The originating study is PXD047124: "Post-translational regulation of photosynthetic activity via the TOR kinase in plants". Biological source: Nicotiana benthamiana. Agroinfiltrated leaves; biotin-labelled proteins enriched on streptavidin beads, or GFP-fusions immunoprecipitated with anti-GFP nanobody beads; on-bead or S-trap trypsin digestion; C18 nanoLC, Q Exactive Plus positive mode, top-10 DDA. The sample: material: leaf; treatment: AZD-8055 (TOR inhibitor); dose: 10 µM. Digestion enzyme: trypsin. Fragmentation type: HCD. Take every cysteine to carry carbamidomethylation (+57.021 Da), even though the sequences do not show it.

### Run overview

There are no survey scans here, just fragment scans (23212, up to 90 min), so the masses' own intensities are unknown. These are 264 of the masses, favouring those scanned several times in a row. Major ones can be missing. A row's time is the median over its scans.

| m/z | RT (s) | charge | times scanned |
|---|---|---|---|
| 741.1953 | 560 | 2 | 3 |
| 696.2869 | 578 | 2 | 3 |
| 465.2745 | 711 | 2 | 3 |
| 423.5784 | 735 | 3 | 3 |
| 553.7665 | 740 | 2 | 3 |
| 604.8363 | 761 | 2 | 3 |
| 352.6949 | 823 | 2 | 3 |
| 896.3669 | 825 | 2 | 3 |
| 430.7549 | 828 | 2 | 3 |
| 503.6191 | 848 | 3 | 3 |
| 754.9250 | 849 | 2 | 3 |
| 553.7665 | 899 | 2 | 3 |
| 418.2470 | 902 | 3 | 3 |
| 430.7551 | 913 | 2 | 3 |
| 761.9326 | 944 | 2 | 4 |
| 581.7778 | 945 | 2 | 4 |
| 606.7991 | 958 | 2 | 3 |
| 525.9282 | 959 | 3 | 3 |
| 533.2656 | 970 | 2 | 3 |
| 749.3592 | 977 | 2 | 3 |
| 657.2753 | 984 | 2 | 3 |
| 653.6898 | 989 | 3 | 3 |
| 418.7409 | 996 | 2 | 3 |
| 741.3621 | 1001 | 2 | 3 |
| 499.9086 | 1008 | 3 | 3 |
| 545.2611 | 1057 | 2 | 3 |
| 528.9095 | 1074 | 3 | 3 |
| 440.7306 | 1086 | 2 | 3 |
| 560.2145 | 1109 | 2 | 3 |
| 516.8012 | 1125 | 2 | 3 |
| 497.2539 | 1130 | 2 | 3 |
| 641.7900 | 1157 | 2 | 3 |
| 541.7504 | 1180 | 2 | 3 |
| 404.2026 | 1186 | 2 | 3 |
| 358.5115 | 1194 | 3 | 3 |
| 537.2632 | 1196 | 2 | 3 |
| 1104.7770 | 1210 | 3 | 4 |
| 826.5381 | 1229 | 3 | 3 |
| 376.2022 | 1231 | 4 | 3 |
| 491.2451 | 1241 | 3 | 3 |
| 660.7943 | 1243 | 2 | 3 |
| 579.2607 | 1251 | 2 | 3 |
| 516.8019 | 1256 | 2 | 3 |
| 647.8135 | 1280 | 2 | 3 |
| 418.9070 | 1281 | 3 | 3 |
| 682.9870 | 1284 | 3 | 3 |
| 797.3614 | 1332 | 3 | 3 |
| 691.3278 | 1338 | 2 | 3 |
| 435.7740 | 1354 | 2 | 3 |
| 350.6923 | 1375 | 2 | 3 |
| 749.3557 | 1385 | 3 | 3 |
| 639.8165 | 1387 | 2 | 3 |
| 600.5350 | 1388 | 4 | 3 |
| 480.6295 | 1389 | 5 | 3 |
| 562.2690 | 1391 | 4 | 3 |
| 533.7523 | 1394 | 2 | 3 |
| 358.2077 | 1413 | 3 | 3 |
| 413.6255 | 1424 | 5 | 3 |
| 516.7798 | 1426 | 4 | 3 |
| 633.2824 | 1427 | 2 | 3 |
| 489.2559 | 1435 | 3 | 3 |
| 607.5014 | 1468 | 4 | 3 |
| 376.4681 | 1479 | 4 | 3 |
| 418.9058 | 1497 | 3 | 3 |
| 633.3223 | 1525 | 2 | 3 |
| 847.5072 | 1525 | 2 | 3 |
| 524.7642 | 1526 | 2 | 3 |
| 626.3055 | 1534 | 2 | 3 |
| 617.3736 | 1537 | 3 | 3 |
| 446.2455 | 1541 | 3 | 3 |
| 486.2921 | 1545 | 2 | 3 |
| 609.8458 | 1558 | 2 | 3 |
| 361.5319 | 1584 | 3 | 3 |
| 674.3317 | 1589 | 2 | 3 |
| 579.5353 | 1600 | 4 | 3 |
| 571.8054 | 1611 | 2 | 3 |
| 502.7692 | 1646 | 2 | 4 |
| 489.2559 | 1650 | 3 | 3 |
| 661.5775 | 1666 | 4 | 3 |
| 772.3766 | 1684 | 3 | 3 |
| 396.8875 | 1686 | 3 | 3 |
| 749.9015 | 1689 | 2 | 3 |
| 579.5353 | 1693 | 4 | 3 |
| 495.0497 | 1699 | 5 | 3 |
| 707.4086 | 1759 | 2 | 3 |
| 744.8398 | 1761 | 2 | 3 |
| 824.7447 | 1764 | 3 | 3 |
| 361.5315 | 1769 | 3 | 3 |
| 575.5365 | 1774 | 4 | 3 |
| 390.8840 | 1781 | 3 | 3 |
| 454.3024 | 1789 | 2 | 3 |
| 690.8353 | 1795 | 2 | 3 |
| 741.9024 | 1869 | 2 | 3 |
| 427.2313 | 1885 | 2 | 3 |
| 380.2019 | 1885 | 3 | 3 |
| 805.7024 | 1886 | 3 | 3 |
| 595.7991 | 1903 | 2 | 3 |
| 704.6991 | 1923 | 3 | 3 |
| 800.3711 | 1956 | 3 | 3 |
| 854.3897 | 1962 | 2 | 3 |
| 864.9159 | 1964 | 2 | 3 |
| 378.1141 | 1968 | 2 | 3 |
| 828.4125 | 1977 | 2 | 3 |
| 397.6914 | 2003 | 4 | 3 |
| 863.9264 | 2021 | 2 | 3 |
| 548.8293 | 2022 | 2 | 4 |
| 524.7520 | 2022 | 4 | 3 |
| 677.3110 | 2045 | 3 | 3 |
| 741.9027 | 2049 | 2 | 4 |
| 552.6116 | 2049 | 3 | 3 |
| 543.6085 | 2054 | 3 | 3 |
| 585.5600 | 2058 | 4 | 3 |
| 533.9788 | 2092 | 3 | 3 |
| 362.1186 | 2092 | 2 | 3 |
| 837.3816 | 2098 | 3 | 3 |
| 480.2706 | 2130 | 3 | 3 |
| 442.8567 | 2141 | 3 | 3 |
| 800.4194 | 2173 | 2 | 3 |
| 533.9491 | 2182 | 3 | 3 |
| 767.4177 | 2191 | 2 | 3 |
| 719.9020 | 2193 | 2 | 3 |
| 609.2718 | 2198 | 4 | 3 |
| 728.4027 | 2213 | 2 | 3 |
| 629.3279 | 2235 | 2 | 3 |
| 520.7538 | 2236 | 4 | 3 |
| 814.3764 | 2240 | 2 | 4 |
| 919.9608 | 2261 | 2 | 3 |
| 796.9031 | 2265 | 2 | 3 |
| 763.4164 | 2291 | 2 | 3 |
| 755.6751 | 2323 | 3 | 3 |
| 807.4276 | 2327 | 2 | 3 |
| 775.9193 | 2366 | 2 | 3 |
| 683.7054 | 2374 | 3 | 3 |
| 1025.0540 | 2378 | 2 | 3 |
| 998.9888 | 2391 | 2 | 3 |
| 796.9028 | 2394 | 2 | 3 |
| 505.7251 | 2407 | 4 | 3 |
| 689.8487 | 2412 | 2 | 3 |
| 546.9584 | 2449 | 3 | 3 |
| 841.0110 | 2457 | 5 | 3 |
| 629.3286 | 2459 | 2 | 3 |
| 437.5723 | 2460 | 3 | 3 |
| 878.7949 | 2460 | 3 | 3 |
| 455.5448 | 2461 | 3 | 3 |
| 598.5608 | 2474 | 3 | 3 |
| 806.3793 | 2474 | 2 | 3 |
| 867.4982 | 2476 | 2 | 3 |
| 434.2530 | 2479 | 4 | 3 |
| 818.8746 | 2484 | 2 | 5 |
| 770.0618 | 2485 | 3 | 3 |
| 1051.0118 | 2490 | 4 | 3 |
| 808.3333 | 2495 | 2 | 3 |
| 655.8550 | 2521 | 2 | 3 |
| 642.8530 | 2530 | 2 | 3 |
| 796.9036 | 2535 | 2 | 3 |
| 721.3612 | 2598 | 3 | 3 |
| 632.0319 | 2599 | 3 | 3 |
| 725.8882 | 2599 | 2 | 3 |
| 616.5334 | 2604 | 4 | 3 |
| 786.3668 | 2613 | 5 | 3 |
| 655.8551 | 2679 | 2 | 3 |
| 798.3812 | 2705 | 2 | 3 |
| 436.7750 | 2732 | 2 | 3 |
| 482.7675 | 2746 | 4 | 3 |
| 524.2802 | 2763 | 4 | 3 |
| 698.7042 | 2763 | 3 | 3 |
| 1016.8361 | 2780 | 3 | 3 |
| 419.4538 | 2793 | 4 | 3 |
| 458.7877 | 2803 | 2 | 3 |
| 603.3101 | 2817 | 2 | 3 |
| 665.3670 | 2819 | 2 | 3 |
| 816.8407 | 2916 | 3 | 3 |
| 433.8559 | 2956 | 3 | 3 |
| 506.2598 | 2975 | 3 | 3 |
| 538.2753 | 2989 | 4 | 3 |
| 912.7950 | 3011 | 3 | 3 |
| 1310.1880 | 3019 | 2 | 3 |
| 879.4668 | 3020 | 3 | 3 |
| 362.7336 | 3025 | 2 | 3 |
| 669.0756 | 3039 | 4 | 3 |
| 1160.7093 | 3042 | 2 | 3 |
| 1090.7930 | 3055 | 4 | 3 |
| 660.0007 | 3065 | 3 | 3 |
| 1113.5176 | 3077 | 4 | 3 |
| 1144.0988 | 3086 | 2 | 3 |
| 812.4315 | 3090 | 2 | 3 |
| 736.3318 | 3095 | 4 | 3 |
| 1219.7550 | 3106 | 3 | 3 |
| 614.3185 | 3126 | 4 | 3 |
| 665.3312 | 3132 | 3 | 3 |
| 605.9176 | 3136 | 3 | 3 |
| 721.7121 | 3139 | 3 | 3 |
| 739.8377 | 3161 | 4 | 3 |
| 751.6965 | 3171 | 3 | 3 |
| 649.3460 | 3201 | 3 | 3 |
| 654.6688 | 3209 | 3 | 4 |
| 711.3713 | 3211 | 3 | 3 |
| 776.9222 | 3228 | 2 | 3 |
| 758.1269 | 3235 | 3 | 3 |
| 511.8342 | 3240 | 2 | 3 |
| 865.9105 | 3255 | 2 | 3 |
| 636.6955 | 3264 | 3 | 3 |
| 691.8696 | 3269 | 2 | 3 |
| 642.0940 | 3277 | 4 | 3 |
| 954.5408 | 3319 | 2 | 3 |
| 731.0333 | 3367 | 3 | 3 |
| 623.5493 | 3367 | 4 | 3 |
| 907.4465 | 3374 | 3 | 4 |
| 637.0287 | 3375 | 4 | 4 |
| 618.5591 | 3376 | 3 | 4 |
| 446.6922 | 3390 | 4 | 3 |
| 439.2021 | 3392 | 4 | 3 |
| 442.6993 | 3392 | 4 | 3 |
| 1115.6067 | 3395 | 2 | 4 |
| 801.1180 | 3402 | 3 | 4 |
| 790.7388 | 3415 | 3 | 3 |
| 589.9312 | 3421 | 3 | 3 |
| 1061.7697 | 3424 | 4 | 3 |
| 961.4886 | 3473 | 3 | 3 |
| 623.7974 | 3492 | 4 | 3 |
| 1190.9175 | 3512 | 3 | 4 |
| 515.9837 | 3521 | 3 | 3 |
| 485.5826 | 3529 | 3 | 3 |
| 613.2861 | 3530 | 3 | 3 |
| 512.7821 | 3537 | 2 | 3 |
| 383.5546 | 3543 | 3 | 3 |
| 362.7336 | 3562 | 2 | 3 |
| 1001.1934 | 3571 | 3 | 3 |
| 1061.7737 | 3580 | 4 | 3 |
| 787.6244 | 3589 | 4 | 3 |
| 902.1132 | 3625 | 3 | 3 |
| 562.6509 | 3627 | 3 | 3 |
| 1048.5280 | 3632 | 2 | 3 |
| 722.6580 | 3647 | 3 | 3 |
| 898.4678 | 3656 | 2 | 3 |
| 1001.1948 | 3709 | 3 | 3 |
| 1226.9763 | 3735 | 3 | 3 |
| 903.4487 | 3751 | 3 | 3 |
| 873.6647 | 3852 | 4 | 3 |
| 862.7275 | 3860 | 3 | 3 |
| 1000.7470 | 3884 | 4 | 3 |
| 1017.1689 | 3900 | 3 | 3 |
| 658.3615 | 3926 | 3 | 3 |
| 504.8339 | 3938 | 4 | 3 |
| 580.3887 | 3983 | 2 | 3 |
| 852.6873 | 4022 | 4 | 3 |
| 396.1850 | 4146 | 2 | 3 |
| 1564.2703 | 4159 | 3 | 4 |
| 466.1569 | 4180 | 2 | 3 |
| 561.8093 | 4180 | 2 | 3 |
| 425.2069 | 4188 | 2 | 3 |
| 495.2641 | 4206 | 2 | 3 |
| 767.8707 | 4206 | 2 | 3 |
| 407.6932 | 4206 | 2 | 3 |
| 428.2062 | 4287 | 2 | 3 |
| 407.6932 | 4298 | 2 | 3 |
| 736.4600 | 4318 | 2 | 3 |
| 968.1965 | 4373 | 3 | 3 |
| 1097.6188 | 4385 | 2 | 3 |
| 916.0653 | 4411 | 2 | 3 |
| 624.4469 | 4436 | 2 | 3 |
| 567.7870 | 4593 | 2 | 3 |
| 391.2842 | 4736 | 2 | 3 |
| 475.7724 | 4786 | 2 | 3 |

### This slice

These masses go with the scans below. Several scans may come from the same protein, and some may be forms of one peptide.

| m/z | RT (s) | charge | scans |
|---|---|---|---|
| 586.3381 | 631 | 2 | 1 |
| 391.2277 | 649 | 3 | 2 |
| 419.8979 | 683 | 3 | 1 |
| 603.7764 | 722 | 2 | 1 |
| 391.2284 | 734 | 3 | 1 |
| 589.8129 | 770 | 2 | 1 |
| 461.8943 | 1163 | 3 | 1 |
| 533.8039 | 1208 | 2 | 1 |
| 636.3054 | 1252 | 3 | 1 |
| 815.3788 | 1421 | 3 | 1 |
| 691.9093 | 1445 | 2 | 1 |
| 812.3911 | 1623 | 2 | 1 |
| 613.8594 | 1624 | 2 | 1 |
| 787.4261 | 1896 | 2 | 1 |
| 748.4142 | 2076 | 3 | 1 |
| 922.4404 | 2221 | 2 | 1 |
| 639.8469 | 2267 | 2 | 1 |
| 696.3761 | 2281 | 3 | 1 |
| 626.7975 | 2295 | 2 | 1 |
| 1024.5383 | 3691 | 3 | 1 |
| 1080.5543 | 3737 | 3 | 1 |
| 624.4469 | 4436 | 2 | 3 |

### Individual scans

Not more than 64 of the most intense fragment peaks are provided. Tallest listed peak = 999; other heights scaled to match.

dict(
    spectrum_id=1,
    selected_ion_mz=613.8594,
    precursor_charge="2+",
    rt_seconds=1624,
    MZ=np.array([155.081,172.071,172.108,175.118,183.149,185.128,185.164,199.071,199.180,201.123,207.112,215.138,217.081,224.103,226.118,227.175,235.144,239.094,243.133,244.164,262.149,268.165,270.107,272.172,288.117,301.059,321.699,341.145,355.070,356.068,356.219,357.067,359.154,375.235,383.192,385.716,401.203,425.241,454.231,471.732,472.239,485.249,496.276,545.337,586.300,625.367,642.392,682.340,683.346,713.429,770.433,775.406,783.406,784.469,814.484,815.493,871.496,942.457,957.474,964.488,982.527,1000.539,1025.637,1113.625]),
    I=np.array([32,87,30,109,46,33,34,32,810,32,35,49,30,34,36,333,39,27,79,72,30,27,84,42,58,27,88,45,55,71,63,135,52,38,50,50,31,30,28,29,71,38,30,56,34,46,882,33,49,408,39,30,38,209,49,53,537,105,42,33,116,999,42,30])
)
Annotation: 175.118 -> y1, 262.149 -> y2, 375.235 -> y3, 545.337 -> y5, 642.392 -> y6, 321.699 -> y6^2, 713.429 -> y7, 784.469 -> y8, 871.496 -> y9, 1000.539 -> y10, 1113.625 -> y11, 227.175 -> b2, 356.219 -> b3, 625.367 -> y6-NH3, 982.527 -> y10-H2O, 425.241 -> b4-H2O, 496.276 -> b5-H2O, 199.180 -> a2, 155.081 -> int. PG, 199.071 -> int. ES-H2O, 201.123 -> int. IS, 215.138 -> int. IE-CO, 217.081 -> int. ES, 226.118 -> int. APG, 243.133 -> int. IE, 268.165 -> int. PGI, 270.107 -> int. ESA-H2O, 288.117 -> int. ESA, 359.154 -> int. ESAA, 401.203 -> int. IESA
Potential peptides:
  LIESAAPGIISR: 99%
Protein: ATP synthase subunit alpha, chloroplastic (atpA, Q3C1H4, Nicotiana sylvestris)

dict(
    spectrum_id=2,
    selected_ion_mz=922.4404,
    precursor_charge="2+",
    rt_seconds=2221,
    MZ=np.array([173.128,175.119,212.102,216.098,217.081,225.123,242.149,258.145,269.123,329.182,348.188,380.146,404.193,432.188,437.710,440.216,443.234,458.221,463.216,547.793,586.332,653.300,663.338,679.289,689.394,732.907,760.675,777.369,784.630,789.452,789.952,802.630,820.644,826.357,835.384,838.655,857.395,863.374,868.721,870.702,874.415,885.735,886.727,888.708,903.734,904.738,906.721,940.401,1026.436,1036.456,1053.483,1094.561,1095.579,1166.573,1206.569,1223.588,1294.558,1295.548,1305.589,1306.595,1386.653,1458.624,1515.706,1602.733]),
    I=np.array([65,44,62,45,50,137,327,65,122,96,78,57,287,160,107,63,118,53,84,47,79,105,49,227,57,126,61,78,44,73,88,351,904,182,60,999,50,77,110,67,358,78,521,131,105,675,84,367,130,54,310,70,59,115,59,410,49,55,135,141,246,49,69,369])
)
Annotation: 348.188 -> y3, 463.216 -> y4, 679.289 -> y6, 826.357 -> y7, 940.401 -> y8, 1053.483 -> y9, 1166.573 -> y10, 1223.588 -> y11, 1386.653 -> y12, 1515.706 -> y13, 1602.733 -> y14, 242.149 -> b2, 329.182 -> b3, 458.221 -> b4, 1036.456 -> y9-NH3, 1206.569 -> y11-NH3, 225.123 -> b2-NH3, 440.216 -> b4-H2O, 380.146 -> int. SEY
Potential peptides:
  LQSEYGLLNFSEDNSK: 99%
Protein: U2 snRNP-associated SURP motif-containing protein-like isoform X1 (LOC104237734, A0A1U7XUS8, Nicotiana sylvestris)

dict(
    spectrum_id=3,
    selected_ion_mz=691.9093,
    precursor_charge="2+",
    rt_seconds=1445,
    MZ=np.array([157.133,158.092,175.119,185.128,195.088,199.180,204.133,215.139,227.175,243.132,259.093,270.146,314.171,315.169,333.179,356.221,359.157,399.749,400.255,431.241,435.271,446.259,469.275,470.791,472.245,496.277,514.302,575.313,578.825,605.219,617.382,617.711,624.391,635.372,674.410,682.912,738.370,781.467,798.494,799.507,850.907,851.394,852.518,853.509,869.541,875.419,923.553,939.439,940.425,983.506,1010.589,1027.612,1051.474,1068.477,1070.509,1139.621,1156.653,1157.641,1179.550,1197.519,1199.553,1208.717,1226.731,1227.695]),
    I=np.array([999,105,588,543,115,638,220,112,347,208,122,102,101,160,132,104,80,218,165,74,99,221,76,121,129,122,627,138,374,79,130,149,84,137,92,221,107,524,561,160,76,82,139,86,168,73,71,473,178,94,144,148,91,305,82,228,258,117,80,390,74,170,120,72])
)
Relative to scan 1, this peptide measures about 156.10 Da heavier. Recurring here: that scan's b2, b3 and y1. Moved by the same mass, divided by the ion's charge: that scan's y6 to 798.494 (y7 here), y6^2 to 399.749 (y7^2 here), y7 to 869.541 (y8 here), y9 to 1027.612 (y10 here), y10 to 1156.653 (y11 here).
Annotation: 175.119 -> y1, 798.494 -> y7, 399.749 -> y7^2, 869.541 -> y8, 435.271 -> y8^2, 470.791 -> y9^2, 1027.612 -> y10, 514.302 -> y10^2, 1156.653 -> y11, 578.825 -> y11^2, 635.372 -> y12^2, 227.175 -> b2, 356.221 -> b3, 1208.717 -> b12, 158.092 -> y1-NH3, 781.467 -> y7-NH3, 852.518 -> y8-NH3, 923.553 -> y9-NH3, 1010.589 -> y10-NH3, 1139.621 -> y11-NH3, 496.277 -> b5-H2O, 199.180 -> a2, 682.912 -> p-H2O^2, 359.157 -> int. ESAA
Potential peptides:
  LIESAAPGIISRR: 99%
Protein: ATP synthase subunit alpha, chloroplastic (atpA, Q3C1H4, Nicotiana sylvestris)

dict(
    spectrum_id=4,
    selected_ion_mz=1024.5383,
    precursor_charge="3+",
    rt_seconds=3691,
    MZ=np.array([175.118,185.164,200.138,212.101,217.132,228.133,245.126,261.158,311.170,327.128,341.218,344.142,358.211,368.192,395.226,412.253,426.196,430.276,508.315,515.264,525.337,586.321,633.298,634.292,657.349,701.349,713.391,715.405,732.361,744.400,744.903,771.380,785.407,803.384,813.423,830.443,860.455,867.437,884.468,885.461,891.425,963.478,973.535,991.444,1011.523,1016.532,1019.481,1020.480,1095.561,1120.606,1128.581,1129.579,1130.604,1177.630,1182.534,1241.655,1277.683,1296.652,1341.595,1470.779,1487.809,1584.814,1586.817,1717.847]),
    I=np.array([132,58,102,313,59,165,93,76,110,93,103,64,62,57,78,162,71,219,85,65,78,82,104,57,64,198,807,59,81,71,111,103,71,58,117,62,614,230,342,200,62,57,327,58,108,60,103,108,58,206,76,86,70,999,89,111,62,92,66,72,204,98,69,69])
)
Annotation: 175.118 -> y1, 430.276 -> y4, 713.391 -> y7, 860.455 -> y8, 973.535 -> y9, 1120.606 -> y10, 1177.630 -> y11, 1487.809 -> y14, 744.400 -> y14^2, 1717.847 -> y16, 228.133 -> b2, 341.218 -> b3, 412.253 -> b4, 525.337 -> b5, 813.423 -> b7, 884.468 -> b8, 1128.581 -> b10, 1241.655 -> b11, 1584.814 -> b14, 1470.779 -> y14-NH3, 395.226 -> b4-NH3, 508.315 -> b5-NH3, 867.437 -> b8-NH3, 200.138 -> a2, 212.101 -> int. PN, 217.132 -> int. PF-CO, 245.126 -> int. PF, 261.158 -> int. FL, 311.170 -> int. PNV, 327.128 -> int. DPN, 344.142 -> int. LDD, 358.211 -> int. PFL, 368.192 -> int. PNVG, 426.196 -> int. DPNV, 586.321 -> int. PFLLD, 701.349 -> int. PFLLDD, 744.903 -> y14^2 isotope, 1129.579 -> b10 isotope
Potential peptides:
  QVIALCQAPFLLDDPNVGFLFPADAIAR: 99%
Protein: Glutamate--glyoxylate aminotransferase 2 (LOC104216677, A0A1U7VJI5, Nicotiana sylvestris)

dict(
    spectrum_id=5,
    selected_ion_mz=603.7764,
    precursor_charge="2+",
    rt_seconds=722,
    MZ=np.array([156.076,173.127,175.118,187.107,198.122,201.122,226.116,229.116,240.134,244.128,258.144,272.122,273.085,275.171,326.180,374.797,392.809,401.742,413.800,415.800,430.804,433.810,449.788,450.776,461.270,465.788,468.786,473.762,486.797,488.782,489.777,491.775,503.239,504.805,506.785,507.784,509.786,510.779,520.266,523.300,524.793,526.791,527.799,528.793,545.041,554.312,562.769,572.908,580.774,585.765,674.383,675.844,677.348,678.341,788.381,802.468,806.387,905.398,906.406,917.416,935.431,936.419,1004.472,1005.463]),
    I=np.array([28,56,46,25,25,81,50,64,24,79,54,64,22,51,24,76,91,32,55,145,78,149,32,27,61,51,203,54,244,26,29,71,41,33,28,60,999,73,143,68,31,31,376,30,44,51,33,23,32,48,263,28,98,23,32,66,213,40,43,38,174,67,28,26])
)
Annotation: 275.171 -> y2, 461.270 -> y4, 677.348 -> y6, 806.387 -> y7, 935.431 -> y8, 272.122 -> b3, 258.144 -> y2-NH3, 788.381 -> y7-H2O, 917.416 -> y8-H2O, 244.128 -> a3
Potential peptides:
  GDVEESESVQK: 99%
Protein: Serine/arginine repetitive matrix protein 1 (LOC107787198, A0A1S3ZIP2, Nicotiana tabacum)

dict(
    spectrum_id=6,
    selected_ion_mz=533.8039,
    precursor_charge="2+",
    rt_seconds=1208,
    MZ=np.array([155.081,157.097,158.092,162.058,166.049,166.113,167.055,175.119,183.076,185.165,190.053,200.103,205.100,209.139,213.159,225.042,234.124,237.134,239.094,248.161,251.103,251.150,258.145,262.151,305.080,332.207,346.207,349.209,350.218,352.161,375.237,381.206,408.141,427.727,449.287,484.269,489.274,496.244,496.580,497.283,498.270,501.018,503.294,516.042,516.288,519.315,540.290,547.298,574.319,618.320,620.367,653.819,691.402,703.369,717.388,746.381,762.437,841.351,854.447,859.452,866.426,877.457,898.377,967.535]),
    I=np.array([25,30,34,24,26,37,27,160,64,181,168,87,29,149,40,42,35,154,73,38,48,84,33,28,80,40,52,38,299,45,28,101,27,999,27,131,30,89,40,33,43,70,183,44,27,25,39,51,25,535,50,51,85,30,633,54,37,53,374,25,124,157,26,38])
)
Annotation: 175.119 -> y1, 262.151 -> y2, 375.237 -> y3, 503.294 -> y4, 618.320 -> y5, 717.388 -> y6, 854.447 -> y7, 427.727 -> y7^2, 967.535 -> y8, 484.269 -> y8^2, 213.159 -> b2, 350.218 -> b3, 449.287 -> b4, 158.092 -> y1-NH3, 332.207 -> b3-H2O, 185.165 -> a2, 209.139 -> int. HV-CO, 237.134 -> int. HV, 251.150 -> int. LH, 352.161 -> int. HVD
Potential peptides:
  VLHVDQLSR: 99%
Protein: Serine/arginine-rich splicing factor SR45 (LOC104249751, A0A1U7Z0U7, Nicotiana sylvestris)

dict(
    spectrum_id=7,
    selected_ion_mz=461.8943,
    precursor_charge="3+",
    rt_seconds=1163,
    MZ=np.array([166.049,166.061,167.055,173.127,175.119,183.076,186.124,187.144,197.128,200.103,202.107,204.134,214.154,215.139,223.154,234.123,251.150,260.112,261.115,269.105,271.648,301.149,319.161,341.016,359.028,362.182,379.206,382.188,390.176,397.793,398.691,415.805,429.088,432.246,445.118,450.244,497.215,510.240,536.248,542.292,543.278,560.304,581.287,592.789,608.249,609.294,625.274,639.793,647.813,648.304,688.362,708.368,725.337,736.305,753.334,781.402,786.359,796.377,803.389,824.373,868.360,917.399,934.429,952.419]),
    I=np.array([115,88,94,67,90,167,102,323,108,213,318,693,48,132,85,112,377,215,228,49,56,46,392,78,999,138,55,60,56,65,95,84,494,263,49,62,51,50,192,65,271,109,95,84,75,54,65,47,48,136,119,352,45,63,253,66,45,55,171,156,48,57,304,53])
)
Annotation: 204.134 -> y2, 319.161 -> y3, 432.246 -> y4, 560.304 -> y5, 688.362 -> y7, 803.389 -> y8, 934.429 -> y9, 536.248 -> y10^2, 592.789 -> y11^2, 200.103 -> b2, 450.244 -> b4, 581.287 -> b5, 753.334 -> b7, 824.373 -> b8, 186.124 -> y2-H2O, 301.149 -> y3-H2O, 542.292 -> y5-H2O, 543.278 -> y5-NH3, 271.648 -> y5-H2O^2, 786.359 -> y8-NH3, 917.399 -> y9-NH3, 647.813 -> y12-H2O^2, 648.304 -> y12-NH3^2, 183.076 -> b2-NH3, 736.305 -> b7-NH3, 725.337 -> a7, 796.377 -> a8, 223.154 -> int. LH-CO, 251.150 -> int. LH, 269.105 -> int. HM, 379.206 -> int. QLH, 382.188 -> int. LHM, 497.215 -> int. LHMD
Potential peptides:
  AQLHMDGAQIDGK: 99%
Protein: Serine/arginine-rich splicing factor SR45 (LOC104249751, A0A1U7Z0U7, Nicotiana sylvestris)

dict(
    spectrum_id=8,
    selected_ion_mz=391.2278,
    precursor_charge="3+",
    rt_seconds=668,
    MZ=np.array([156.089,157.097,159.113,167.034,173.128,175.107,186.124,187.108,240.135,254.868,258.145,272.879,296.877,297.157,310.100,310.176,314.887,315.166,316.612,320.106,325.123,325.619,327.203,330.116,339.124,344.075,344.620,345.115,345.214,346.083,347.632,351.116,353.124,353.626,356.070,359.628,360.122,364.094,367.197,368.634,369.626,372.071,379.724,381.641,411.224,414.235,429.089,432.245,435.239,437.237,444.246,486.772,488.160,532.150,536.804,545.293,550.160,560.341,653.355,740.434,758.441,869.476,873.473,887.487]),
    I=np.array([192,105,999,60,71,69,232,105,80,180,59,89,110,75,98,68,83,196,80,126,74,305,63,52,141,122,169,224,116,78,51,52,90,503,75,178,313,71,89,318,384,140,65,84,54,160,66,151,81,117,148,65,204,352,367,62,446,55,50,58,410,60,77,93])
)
Annotation: 345.214 -> y3, 432.245 -> y4, 560.341 -> y5, 758.441 -> y7, 379.724 -> y7^2, 887.487 -> y8, 444.246 -> y8^2, 536.804 -> y10^2, 157.097 -> b2, 414.235 -> b4, 740.434 -> b7, 327.203 -> y3-H2O, 869.476 -> y8-H2O, 435.239 -> y8-H2O^2
Potential peptides:
  VGKEPTKSPTK: 99%
Protein: Histone H2A (LOC104219969, A0A1U7W339, Nicotiana sylvestris)

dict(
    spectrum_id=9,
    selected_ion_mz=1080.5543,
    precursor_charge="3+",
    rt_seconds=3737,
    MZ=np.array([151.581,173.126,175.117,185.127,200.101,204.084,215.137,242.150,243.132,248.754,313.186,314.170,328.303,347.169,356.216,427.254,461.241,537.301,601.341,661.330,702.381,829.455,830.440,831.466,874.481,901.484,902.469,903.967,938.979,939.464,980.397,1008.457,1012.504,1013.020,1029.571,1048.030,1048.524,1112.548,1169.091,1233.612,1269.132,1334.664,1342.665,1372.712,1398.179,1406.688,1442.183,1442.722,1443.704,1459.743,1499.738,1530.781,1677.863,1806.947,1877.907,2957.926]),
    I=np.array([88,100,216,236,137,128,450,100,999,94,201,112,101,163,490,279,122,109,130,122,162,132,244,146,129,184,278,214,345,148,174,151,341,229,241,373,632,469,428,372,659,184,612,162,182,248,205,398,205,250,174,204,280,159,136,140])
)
Annotation: 175.117 -> y1, 601.341 -> y5, 830.440 -> y7, 901.484 -> y8, 1029.571 -> y9, 1372.712 -> y12, 1459.743 -> y13, 1530.781 -> y14, 1677.863 -> y15, 938.979 -> y17^2, 1012.504 -> y18^2, 1048.030 -> y19^2, 1112.548 -> y20^2, 1169.091 -> y21^2, 1233.612 -> y22^2, 1269.132 -> y23^2, 1342.665 -> y24^2, 1406.688 -> y25^2, 243.132 -> b2, 356.216 -> b3, 427.254 -> b4, 702.381 -> b6, 902.469 -> b8, 1442.722 -> y13-NH3, 1398.179 -> y25-NH3^2, 537.301 -> b5-H2O, 215.137 -> a2, 185.127 -> int. LA, 200.101 -> int. AQ, 242.150 -> int. QL, 313.186 -> int. LAQ, 314.170 -> int. ELA, 347.169 -> int. AQF, 461.241 -> int. FAEL, 1048.524 -> y19^2 isotope
Potential peptides:
  LELAQFAELEAFAQFASDLDKATQNQLAR at M+1: 99%
Protein: ATP synthase subunit alpha, chloroplastic (atpA, Q3C1H4, Nicotiana sylvestris)

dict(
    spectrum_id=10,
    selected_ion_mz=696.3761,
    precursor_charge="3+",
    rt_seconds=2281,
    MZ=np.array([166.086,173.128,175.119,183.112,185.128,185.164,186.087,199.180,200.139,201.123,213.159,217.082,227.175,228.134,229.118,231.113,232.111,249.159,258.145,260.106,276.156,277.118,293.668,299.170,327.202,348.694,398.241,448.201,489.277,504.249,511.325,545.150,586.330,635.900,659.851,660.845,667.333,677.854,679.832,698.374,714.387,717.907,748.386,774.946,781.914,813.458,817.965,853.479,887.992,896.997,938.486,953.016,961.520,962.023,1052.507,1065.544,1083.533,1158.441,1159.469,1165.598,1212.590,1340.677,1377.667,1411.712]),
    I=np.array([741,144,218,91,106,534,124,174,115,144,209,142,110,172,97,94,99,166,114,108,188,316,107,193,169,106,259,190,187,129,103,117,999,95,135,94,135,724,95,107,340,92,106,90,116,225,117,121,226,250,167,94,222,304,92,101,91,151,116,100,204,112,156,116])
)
Annotation: 166.086 -> y1, 1052.507 -> y10, 1377.667 -> y13, 213.159 -> b2, 327.202 -> b3, 398.241 -> b4, 511.325 -> b5, 717.907 -> b14^2, 817.965 -> b16^2, 853.479 -> b17^2, 896.997 -> b18^2, 961.520 -> b19^2, 277.118 -> y2-H2O, 887.992 -> b18-H2O^2, 953.016 -> b19-NH3^2, 185.164 -> a2, 299.170 -> int. INA, 962.023 -> b19^2 isotope
Potential peptides:
  VINALAKPIDGRGEISASEF: 99%
Protein: ATP synthase subunit alpha, chloroplastic (atpA, Q3C1H4, Nicotiana sylvestris)

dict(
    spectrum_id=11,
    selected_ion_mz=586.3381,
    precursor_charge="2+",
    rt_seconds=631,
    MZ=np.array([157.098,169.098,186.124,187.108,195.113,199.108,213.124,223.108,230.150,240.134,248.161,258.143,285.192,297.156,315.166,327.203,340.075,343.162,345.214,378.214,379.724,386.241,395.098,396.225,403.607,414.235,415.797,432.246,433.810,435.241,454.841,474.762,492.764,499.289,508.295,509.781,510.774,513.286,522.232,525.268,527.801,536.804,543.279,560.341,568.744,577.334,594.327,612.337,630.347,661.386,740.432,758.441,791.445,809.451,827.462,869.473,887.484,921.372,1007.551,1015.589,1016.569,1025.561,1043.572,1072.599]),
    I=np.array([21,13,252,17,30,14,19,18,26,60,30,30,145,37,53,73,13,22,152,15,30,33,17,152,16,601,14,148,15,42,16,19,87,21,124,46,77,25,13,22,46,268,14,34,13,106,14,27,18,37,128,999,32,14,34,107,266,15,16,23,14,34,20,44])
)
The same neutral mass as scan 8, in a different charge state. The peaks in common include scan 8's b7, y3, y4, y5, y7, y7^2, y8 and y10^2.
Annotation: 248.161 -> y2, 345.214 -> y3, 432.246 -> y4, 560.341 -> y5, 661.386 -> y6, 758.441 -> y7, 379.724 -> y7^2, 887.484 -> y8, 1015.589 -> y9, 508.295 -> y9^2, 1072.599 -> y10, 536.804 -> y10^2, 157.098 -> b2, 285.192 -> b3, 414.235 -> b4, 612.337 -> b6, 740.432 -> b7, 827.462 -> b8, 1025.561 -> b10, 513.286 -> b10^2, 230.150 -> y2-H2O, 327.203 -> y3-H2O, 869.473 -> y8-H2O, 435.241 -> y8-H2O^2, 499.289 -> y9-H2O^2, 527.801 -> y10-H2O^2, 396.225 -> b4-H2O, 594.327 -> b6-H2O, 809.451 -> b8-H2O, 1007.551 -> b10-H2O, 386.241 -> a4, 577.334 -> p-H2O^2, 186.124 -> int. GK, 199.108 -> int. PT, 240.134 -> int. KE-H2O, 258.143 -> int. KE, 297.156 -> int. GKE-H2O, 315.166 -> int. GKE
Potential peptides:
  VGKEPTKSPTK: 99%
Protein: Histone H2A (LOC104219969, A0A1U7W339, Nicotiana sylvestris)

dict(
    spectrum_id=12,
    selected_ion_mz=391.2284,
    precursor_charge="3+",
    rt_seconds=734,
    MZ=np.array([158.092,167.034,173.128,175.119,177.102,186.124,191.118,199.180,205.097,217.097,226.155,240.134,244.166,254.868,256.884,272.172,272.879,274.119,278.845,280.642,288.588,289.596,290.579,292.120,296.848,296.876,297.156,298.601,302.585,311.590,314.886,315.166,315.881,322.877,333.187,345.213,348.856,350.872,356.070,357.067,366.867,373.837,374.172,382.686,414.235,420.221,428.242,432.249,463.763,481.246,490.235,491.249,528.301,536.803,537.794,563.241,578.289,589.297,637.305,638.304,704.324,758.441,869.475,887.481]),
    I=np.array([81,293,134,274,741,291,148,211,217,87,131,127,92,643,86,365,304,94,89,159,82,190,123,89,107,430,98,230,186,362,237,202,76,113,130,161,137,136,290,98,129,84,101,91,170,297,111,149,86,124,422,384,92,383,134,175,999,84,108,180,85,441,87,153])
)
Same neutral mass as scan 11, in a different charge state, but 2 min later. Shared peaks include scan 11's b4, y3, y4, y7, y8 and y10^2.
Annotation: 345.213 -> y3, 432.249 -> y4, 758.441 -> y7, 887.481 -> y8, 536.803 -> y10^2, 414.235 -> b4, 869.475 -> y8-H2O
Potential peptides:
  VGKEPTKSPTK: 90%
Protein: Histone H2A (LOC104219969, A0A1U7W339, Nicotiana sylvestris)

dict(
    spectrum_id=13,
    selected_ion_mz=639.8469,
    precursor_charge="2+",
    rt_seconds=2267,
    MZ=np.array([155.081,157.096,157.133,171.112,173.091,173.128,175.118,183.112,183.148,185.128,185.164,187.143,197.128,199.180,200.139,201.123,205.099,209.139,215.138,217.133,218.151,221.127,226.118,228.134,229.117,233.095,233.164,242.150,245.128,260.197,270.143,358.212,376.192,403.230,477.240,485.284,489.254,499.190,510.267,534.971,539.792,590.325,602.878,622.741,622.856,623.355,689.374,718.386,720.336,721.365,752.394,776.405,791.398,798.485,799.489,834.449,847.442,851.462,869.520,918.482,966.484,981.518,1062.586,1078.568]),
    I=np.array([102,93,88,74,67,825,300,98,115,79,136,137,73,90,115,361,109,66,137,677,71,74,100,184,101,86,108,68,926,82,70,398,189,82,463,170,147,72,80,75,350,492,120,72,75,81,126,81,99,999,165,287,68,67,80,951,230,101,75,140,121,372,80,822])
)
Annotation: 175.118 -> y1, 376.192 -> y4, 477.240 -> y5, 590.325 -> y6, 721.365 -> y7, 834.449 -> y8, 981.518 -> y9, 1078.568 -> y10, 539.792 -> y10^2, 201.123 -> b2, 689.374 -> b6, 183.112 -> b2-H2O, 173.128 -> a2, 187.143 -> int. IT-CO, 197.128 -> int. VP, 215.138 -> int. IT, 217.133 -> int. PF-CO, 245.128 -> int. PF, 358.212 -> int. PFI, 489.254 -> int. PFIM
Potential peptides:
  TVPFIMITGSGR: 99%
Protein: U2 snRNP-associated SURP motif-containing protein-like isoform X1 (LOC104237734, A0A1U7XUS8, Nicotiana sylvestris)

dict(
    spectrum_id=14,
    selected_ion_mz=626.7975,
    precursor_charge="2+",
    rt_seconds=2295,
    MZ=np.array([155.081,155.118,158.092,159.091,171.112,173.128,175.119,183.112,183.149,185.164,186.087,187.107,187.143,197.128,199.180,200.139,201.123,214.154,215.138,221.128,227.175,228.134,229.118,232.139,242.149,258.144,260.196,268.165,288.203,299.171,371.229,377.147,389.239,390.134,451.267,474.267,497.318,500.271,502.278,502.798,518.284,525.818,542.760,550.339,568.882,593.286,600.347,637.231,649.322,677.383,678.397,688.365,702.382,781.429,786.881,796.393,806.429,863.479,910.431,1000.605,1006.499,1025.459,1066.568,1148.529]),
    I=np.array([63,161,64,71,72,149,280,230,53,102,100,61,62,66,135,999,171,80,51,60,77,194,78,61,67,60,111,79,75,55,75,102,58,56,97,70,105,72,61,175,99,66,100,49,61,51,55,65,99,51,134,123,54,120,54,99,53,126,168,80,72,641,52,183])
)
Annotation: 260.196 -> y2, 389.239 -> y3, 518.284 -> y4, 649.322 -> y5, 796.393 -> y6, 910.431 -> y7, 1025.459 -> y8, 228.134 -> b2, 371.229 -> y3-H2O, 500.271 -> y4-H2O, 200.139 -> a2, 377.147 -> int. DNF, 390.134 -> int. MEE
Potential peptides:
  NIDNFMEELK: 99%
Protein: U2 snRNP-associated SURP motif-containing protein-like isoform X1 (LOC104237734, A0A1U7XUS8, Nicotiana sylvestris)

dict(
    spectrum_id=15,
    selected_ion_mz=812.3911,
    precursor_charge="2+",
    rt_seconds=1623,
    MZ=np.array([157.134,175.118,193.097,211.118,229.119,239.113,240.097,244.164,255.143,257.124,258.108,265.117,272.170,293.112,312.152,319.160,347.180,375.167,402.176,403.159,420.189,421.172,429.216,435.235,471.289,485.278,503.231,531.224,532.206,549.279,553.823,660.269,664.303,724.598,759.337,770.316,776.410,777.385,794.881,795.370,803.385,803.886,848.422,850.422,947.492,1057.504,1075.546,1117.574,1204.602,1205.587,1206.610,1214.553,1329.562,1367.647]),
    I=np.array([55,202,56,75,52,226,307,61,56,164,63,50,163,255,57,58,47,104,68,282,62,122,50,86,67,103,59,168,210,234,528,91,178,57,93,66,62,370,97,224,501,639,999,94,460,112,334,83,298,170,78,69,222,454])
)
Annotation: 175.118 -> y1, 272.170 -> y2, 435.235 -> y3, 549.279 -> y4, 664.303 -> y5, 777.385 -> y6, 848.422 -> y7, 947.492 -> y8, 1075.546 -> y9, 1204.602 -> y10, 1367.647 -> y11, 257.124 -> b2, 420.189 -> b3, 255.143 -> y2-NH3, 239.113 -> b2-H2O, 240.097 -> b2-NH3, 402.176 -> b3-H2O, 403.159 -> b3-NH3, 531.224 -> b4-H2O, 532.206 -> b4-NH3, 660.269 -> b5-NH3, 759.337 -> b6-NH3, 1057.504 -> b9-H2O, 803.385 -> p-H2O^2, 803.886 -> p-NH3^2, 229.119 -> int. LD, 258.108 -> int. EQ, 265.117 -> int. YE-CO, 293.112 -> int. YE, 375.167 -> int. NYP, 421.172 -> int. QYE
Potential peptides:
  QQYEQVALDNYPR: 99%
Protein: Uncharacterized protein LOC104237166 (LOC104237166, A0A1U7XFC0, Nicotiana sylvestris)

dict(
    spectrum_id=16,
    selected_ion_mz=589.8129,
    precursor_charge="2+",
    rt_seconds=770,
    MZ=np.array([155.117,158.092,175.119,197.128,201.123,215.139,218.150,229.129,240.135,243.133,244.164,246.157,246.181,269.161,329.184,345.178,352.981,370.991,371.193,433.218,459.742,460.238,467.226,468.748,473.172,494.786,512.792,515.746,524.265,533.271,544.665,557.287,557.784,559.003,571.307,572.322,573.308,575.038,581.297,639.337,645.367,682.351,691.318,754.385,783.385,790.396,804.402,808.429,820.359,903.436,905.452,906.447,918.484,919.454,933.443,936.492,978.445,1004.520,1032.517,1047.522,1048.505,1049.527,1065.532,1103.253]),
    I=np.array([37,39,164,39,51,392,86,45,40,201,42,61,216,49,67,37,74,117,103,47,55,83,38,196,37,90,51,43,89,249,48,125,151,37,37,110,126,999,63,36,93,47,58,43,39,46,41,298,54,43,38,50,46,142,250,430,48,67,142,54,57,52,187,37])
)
Annotation: 246.181 -> y2, 645.367 -> y5, 808.429 -> y6, 936.492 -> y7, 468.748 -> y7^2, 1065.532 -> y8, 533.271 -> y8^2, 243.133 -> b2, 371.193 -> b3, 804.402 -> b6, 933.443 -> b7, 467.226 -> b7^2, 1032.517 -> b8, 918.484 -> y7-H2O, 919.454 -> y7-NH3, 459.742 -> y7-H2O^2, 460.238 -> y7-NH3^2, 1047.522 -> y8-H2O, 1048.505 -> y8-NH3, 524.265 -> y8-H2O^2, 215.139 -> a2, 905.452 -> a7, 1004.520 -> a8, 581.297 -> p-NH3^2
Potential peptides:
  IEQYNREVK: 99%
Protein: ATP synthase subunit alpha, chloroplastic (atpA, Q3C1H4, Nicotiana sylvestris)

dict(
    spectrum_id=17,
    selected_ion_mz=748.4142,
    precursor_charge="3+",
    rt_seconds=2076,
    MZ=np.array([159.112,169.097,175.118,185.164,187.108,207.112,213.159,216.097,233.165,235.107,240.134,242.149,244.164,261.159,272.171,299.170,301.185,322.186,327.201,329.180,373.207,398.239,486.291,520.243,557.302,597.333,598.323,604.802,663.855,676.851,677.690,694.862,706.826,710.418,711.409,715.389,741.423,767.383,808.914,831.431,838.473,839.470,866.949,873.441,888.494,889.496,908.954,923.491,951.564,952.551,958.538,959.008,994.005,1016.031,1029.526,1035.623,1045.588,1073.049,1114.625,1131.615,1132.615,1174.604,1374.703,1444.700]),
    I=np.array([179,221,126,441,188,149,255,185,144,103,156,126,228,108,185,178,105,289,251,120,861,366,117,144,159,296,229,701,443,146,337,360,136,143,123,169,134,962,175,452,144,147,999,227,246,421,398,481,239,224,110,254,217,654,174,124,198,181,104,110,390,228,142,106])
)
Compared with scan 10, this peptide measures about 156.11 Da heavier. Shared peaks include scan 10's b2, b3 and b4.
Annotation: 175.118 -> y1, 322.186 -> y2, 604.802 -> y11^2, 767.383 -> y14^2, 831.431 -> y15^2, 866.949 -> y16^2, 923.491 -> y17^2, 959.008 -> y18^2, 1016.031 -> y19^2, 677.690 -> y19^3, 715.389 -> y20^3, 213.159 -> b2, 327.201 -> b3, 398.239 -> b4, 1035.623 -> b10, 185.164 -> a2, 299.170 -> int. INA
Potential peptides:
  VINALAKPIDGRGEISASEFR: 90%
Protein: ATP synthase subunit alpha, chloroplastic (atpA, Q3C1H4, Nicotiana sylvestris)
Apparently also in the isolation window: VSAGLAENQSLSEAWSKIPEK (3+, m/z 748.72): 187.108 -> b2, 373.207 -> y3, 486.291 -> y4, 958.538 -> y8, 1174.604 -> y10

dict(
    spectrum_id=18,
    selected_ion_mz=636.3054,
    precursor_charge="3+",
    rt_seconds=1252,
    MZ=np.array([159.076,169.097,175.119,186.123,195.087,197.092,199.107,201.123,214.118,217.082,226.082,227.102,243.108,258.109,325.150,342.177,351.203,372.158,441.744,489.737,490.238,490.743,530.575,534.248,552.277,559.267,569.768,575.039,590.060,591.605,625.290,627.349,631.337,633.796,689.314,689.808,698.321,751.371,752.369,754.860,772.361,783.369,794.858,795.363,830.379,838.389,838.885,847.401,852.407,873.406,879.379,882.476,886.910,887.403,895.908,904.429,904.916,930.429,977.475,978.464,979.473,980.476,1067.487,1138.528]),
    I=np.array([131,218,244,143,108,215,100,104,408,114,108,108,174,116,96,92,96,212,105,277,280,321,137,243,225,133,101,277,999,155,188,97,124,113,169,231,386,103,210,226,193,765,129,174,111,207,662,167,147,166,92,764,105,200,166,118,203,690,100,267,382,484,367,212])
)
Annotation: 351.203 -> y3, 552.277 -> y6, 772.361 -> y8, 873.406 -> y9, 930.429 -> y10, 1067.487 -> y11, 534.248 -> y11^2, 1138.528 -> y12, 569.768 -> y12^2, 633.796 -> y13^2, 698.321 -> y14^2, 754.860 -> y15^2, 783.369 -> y16^2, 847.401 -> y17^2, 904.429 -> y18^2, 214.118 -> b2, 342.177 -> b3, 977.475 -> b9, 625.290 -> y13-NH3^2, 689.314 -> y14-H2O^2, 689.808 -> y14-NH3^2, 838.389 -> y17-H2O^2, 838.885 -> y17-NH3^2, 895.908 -> y18-NH3^2, 197.092 -> b2-NH3, 325.150 -> b3-NH3, 751.371 -> b7-H2O, 559.267 -> b11-H2O^2, 186.123 -> a2, 159.076 -> int. GT, 195.087 -> int. HG, 243.108 -> int. NQ, 258.109 -> int. EQ
Potential peptides:
  VNQGLEQAHGTGYGGSGFK: 99%
Protein: RNA helicase (LOC104238888, A0A1U7XYS9, Nicotiana sylvestris)

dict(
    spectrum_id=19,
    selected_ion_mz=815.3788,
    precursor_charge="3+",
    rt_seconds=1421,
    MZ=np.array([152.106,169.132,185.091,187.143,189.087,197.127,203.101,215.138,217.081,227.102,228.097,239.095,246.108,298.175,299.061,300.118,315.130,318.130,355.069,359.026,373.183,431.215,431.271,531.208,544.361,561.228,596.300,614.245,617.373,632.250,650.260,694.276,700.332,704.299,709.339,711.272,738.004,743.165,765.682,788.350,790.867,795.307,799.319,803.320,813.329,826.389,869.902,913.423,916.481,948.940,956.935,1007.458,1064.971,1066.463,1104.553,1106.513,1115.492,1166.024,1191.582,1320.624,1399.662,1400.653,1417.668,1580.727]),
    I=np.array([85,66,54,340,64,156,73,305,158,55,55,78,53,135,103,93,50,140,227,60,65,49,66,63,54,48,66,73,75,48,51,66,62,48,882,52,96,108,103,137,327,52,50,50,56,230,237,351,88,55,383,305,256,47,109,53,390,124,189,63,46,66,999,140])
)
Annotation: 431.271 -> y3, 544.361 -> y4, 916.481 -> y7, 1104.553 -> y9, 1191.582 -> y10, 596.300 -> y10^2, 1320.624 -> y11, 1417.668 -> y12, 709.339 -> y12^2, 1580.727 -> y13, 790.867 -> y13^2, 826.389 -> y14^2, 869.902 -> y15^2, 913.423 -> y16^2, 956.935 -> y17^2, 1007.458 -> y18^2, 1064.971 -> y19^2, 1115.492 -> y20^2, 1166.024 -> y21^2, 215.138 -> b2, 431.215 -> b4, 1399.662 -> y12-H2O, 1400.653 -> y12-NH3, 700.332 -> y12-H2O^2, 197.127 -> b2-H2O, 298.175 -> b3-H2O, 1106.513 -> b11-H2O, 187.143 -> a2, 185.091 -> int. TT-H2O, 189.087 -> int. TS, 203.101 -> int. TT, 217.081 -> int. TD, 227.102 -> int. PE, 228.097 -> int. SSA-H2O, 246.108 -> int. SSA, 300.118 -> int. TTD-H2O, 318.130 -> int. TTD
Potential peptides:
  LTTDTSSSAYPESGMNEELRQK: 99%
Protein: U2 snRNP-associated SURP motif-containing protein-like isoform X1 (LOC104237734, A0A1U7XUS8, Nicotiana sylvestris)

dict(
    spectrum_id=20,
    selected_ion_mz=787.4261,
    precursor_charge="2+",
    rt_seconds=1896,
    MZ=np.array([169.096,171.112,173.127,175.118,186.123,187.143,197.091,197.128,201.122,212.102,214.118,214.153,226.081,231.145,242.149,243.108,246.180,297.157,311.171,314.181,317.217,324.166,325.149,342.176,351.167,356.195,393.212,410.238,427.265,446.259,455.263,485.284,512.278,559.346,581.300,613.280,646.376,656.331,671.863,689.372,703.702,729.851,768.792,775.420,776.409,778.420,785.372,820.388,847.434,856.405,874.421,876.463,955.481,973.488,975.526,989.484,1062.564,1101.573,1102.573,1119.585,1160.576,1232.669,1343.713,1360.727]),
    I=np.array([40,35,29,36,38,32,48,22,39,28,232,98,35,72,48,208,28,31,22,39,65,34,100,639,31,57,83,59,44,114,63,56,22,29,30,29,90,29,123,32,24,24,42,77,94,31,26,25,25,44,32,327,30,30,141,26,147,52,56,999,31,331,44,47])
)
Annotation: 246.180 -> y2, 317.217 -> y3, 446.259 -> y4, 559.346 -> y5, 646.376 -> y6, 775.420 -> y7, 876.463 -> y8, 975.526 -> y9, 1062.564 -> y10, 1119.585 -> y11, 1232.669 -> y12, 1360.727 -> y13, 214.118 -> b2, 342.176 -> b3, 455.263 -> b4, 512.278 -> b5, 1101.573 -> y11-H2O, 671.863 -> y13-H2O^2, 197.091 -> b2-NH3, 324.166 -> b3-H2O, 325.149 -> b3-NH3, 581.300 -> b6-H2O, 186.123 -> a2, 314.181 -> a3, 427.265 -> a4, 778.420 -> p-H2O^2, 171.112 -> int. IG, 173.127 -> int. VT-CO, 201.122 -> int. VT, 214.153 -> int. QI-CO, 242.149 -> int. QI, 243.108 -> int. NQ, 356.195 -> int. NQI, 1102.573 -> y11-H2O isotope
Potential peptides:
  VNQIGSVTESIEAVK: 99%
Protein: phosphopyruvate hydratase (LOC104215959, A0A1U7VQN7, Nicotiana sylvestris)

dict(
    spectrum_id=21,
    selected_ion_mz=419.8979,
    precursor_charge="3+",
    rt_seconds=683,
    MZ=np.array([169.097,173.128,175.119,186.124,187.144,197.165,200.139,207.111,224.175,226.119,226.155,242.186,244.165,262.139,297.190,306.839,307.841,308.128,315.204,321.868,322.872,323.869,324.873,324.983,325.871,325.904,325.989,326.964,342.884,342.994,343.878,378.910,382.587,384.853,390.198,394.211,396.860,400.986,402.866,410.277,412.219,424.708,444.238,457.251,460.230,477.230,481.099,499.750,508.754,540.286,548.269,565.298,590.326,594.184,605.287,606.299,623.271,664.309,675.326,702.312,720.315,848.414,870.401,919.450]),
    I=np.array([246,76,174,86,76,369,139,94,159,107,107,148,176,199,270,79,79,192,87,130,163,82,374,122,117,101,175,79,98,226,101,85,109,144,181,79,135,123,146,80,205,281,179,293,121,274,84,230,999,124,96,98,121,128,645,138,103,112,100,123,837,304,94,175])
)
Annotation: 262.139 -> y2, 390.198 -> y4, 477.230 -> y5, 548.269 -> y6, 605.287 -> y7, 720.315 -> y8, 848.414 -> y9, 424.708 -> y9^2, 919.450 -> y10, 460.230 -> y10^2, 508.754 -> y11^2, 565.298 -> y12^2, 242.186 -> b2, 410.277 -> b4, 702.312 -> y8-H2O, 499.750 -> y11-H2O^2, 224.175 -> b2-H2O, 169.097 -> int. PA, 200.139 -> int. AK, 297.190 -> int. PAK, 412.219 -> int. PAKD
Potential peptides:
  KLPAKDGASGADK: 99%
Protein: Histone H2B (LOC104247392, A0A1U7YEY5, Nicotiana sylvestris)

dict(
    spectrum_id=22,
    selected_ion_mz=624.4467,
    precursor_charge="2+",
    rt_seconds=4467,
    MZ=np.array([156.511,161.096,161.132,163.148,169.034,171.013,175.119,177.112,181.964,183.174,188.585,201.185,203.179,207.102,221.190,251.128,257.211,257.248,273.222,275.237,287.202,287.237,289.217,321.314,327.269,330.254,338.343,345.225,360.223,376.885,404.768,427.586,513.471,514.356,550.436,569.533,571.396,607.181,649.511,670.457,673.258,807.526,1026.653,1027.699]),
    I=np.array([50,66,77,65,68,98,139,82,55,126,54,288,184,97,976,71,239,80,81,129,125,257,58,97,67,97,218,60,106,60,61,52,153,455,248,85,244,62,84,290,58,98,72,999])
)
Annotation: none
Potential peptides: none found

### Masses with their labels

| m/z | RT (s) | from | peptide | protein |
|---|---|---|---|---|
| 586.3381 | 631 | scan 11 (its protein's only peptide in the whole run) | VGKEPTKSPTK | Histone H2A (A0A1U7W339) (rests on one peptide) |
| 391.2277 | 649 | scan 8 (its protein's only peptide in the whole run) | VGKEPTKSPTK | Histone H2A (A0A1U7W339) (rests on one peptide) |
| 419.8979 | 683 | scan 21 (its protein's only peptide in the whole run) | KLPAKDGASGADK | Histone H2B (A0A1U7YEY5) (rests on one peptide) |
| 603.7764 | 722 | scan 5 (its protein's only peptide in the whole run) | GDVEESESVQK | Serine/arginine repetitive matrix protein 1 (A0A1S3ZIP2) (rests on one peptide) |
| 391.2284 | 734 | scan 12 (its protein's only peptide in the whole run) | VGKEPTKSPTK | Histone H2A (A0A1U7W339) (rests on one peptide) |
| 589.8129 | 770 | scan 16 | IEQYNREVK | atpA |
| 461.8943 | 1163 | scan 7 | AQLHMDGAQIDGK | Serine/arginine-rich splicing factor SR45 (A0A1U7Z0U7) |
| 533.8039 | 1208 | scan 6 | VLHVDQLSR | Serine/arginine-rich splicing factor SR45 (A0A1U7Z0U7) |
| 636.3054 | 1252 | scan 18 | VNQGLEQAHGTGYGGSGFK | RNA helicase (A0A1U7XYS9) |
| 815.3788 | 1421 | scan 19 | LTTDTSSSAYPESGMNEELRQK | U2 snRNP-associated SURP motif-containing protein-like isoform X1 (A0A1U7XUS8) |
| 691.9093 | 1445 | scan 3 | LIESAAPGIISRR | atpA |
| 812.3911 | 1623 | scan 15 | QQYEQVALDNYPR | Uncharacterized protein LOC104237166 (A0A1U7XFC0) |
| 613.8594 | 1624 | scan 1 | LIESAAPGIISR | atpA |
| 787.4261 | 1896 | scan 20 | VNQIGSVTESIEAVK | phosphopyruvate hydratase (A0A1U7VQN7) |
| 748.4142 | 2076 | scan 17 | VINALAKPIDGRGEISASEFR | atpA |
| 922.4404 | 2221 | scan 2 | LQSEYGLLNFSEDNSK | U2 snRNP-associated SURP motif-containing protein-like isoform X1 (A0A1U7XUS8) |
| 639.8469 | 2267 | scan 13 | TVPFIMITGSGR | U2 snRNP-associated SURP motif-containing protein-like isoform X1 (A0A1U7XUS8) |
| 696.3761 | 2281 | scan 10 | VINALAKPIDGRGEISASEF | atpA |
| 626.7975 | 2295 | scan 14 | NIDNFMEELK | U2 snRNP-associated SURP motif-containing protein-like isoform X1 (A0A1U7XUS8) |
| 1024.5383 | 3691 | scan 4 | QVIALCQAPFLLDDPNVGFLFPADAIAR | Glutamate--glyoxylate aminotransferase 2 (A0A1U7VJI5) |
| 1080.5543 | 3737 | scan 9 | LELAQFAELEAFAQFASDLDKATQNQLAR at M+1 | atpA |
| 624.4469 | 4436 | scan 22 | unassigned | - |

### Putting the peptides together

- Scans 1, 3, 9, 10, 16 and 17: 6 peptides of ATP synthase subunit alpha, chloroplastic (atpA, Q3C1H4, Nicotiana sylvestris). These scans cover residues 17-25, 108-141 and 385-413 of its 507 residues.
- Scans 2, 13, 14 and 19: 4 peptides of U2 snRNP-associated SURP motif-containing protein-like isoform X1 (LOC104237734, A0A1U7XUS8, Nicotiana sylvestris). These scans cover residues 117-126, 390-401, 798-819 and 856-871 of its 947 residues.
- Scans 6 and 7: 2 peptides of Serine/arginine-rich splicing factor SR45 (LOC104249751, A0A1U7Z0U7, Nicotiana sylvestris). These scans cover residues 104-112 and 160-172 of its 415 residues.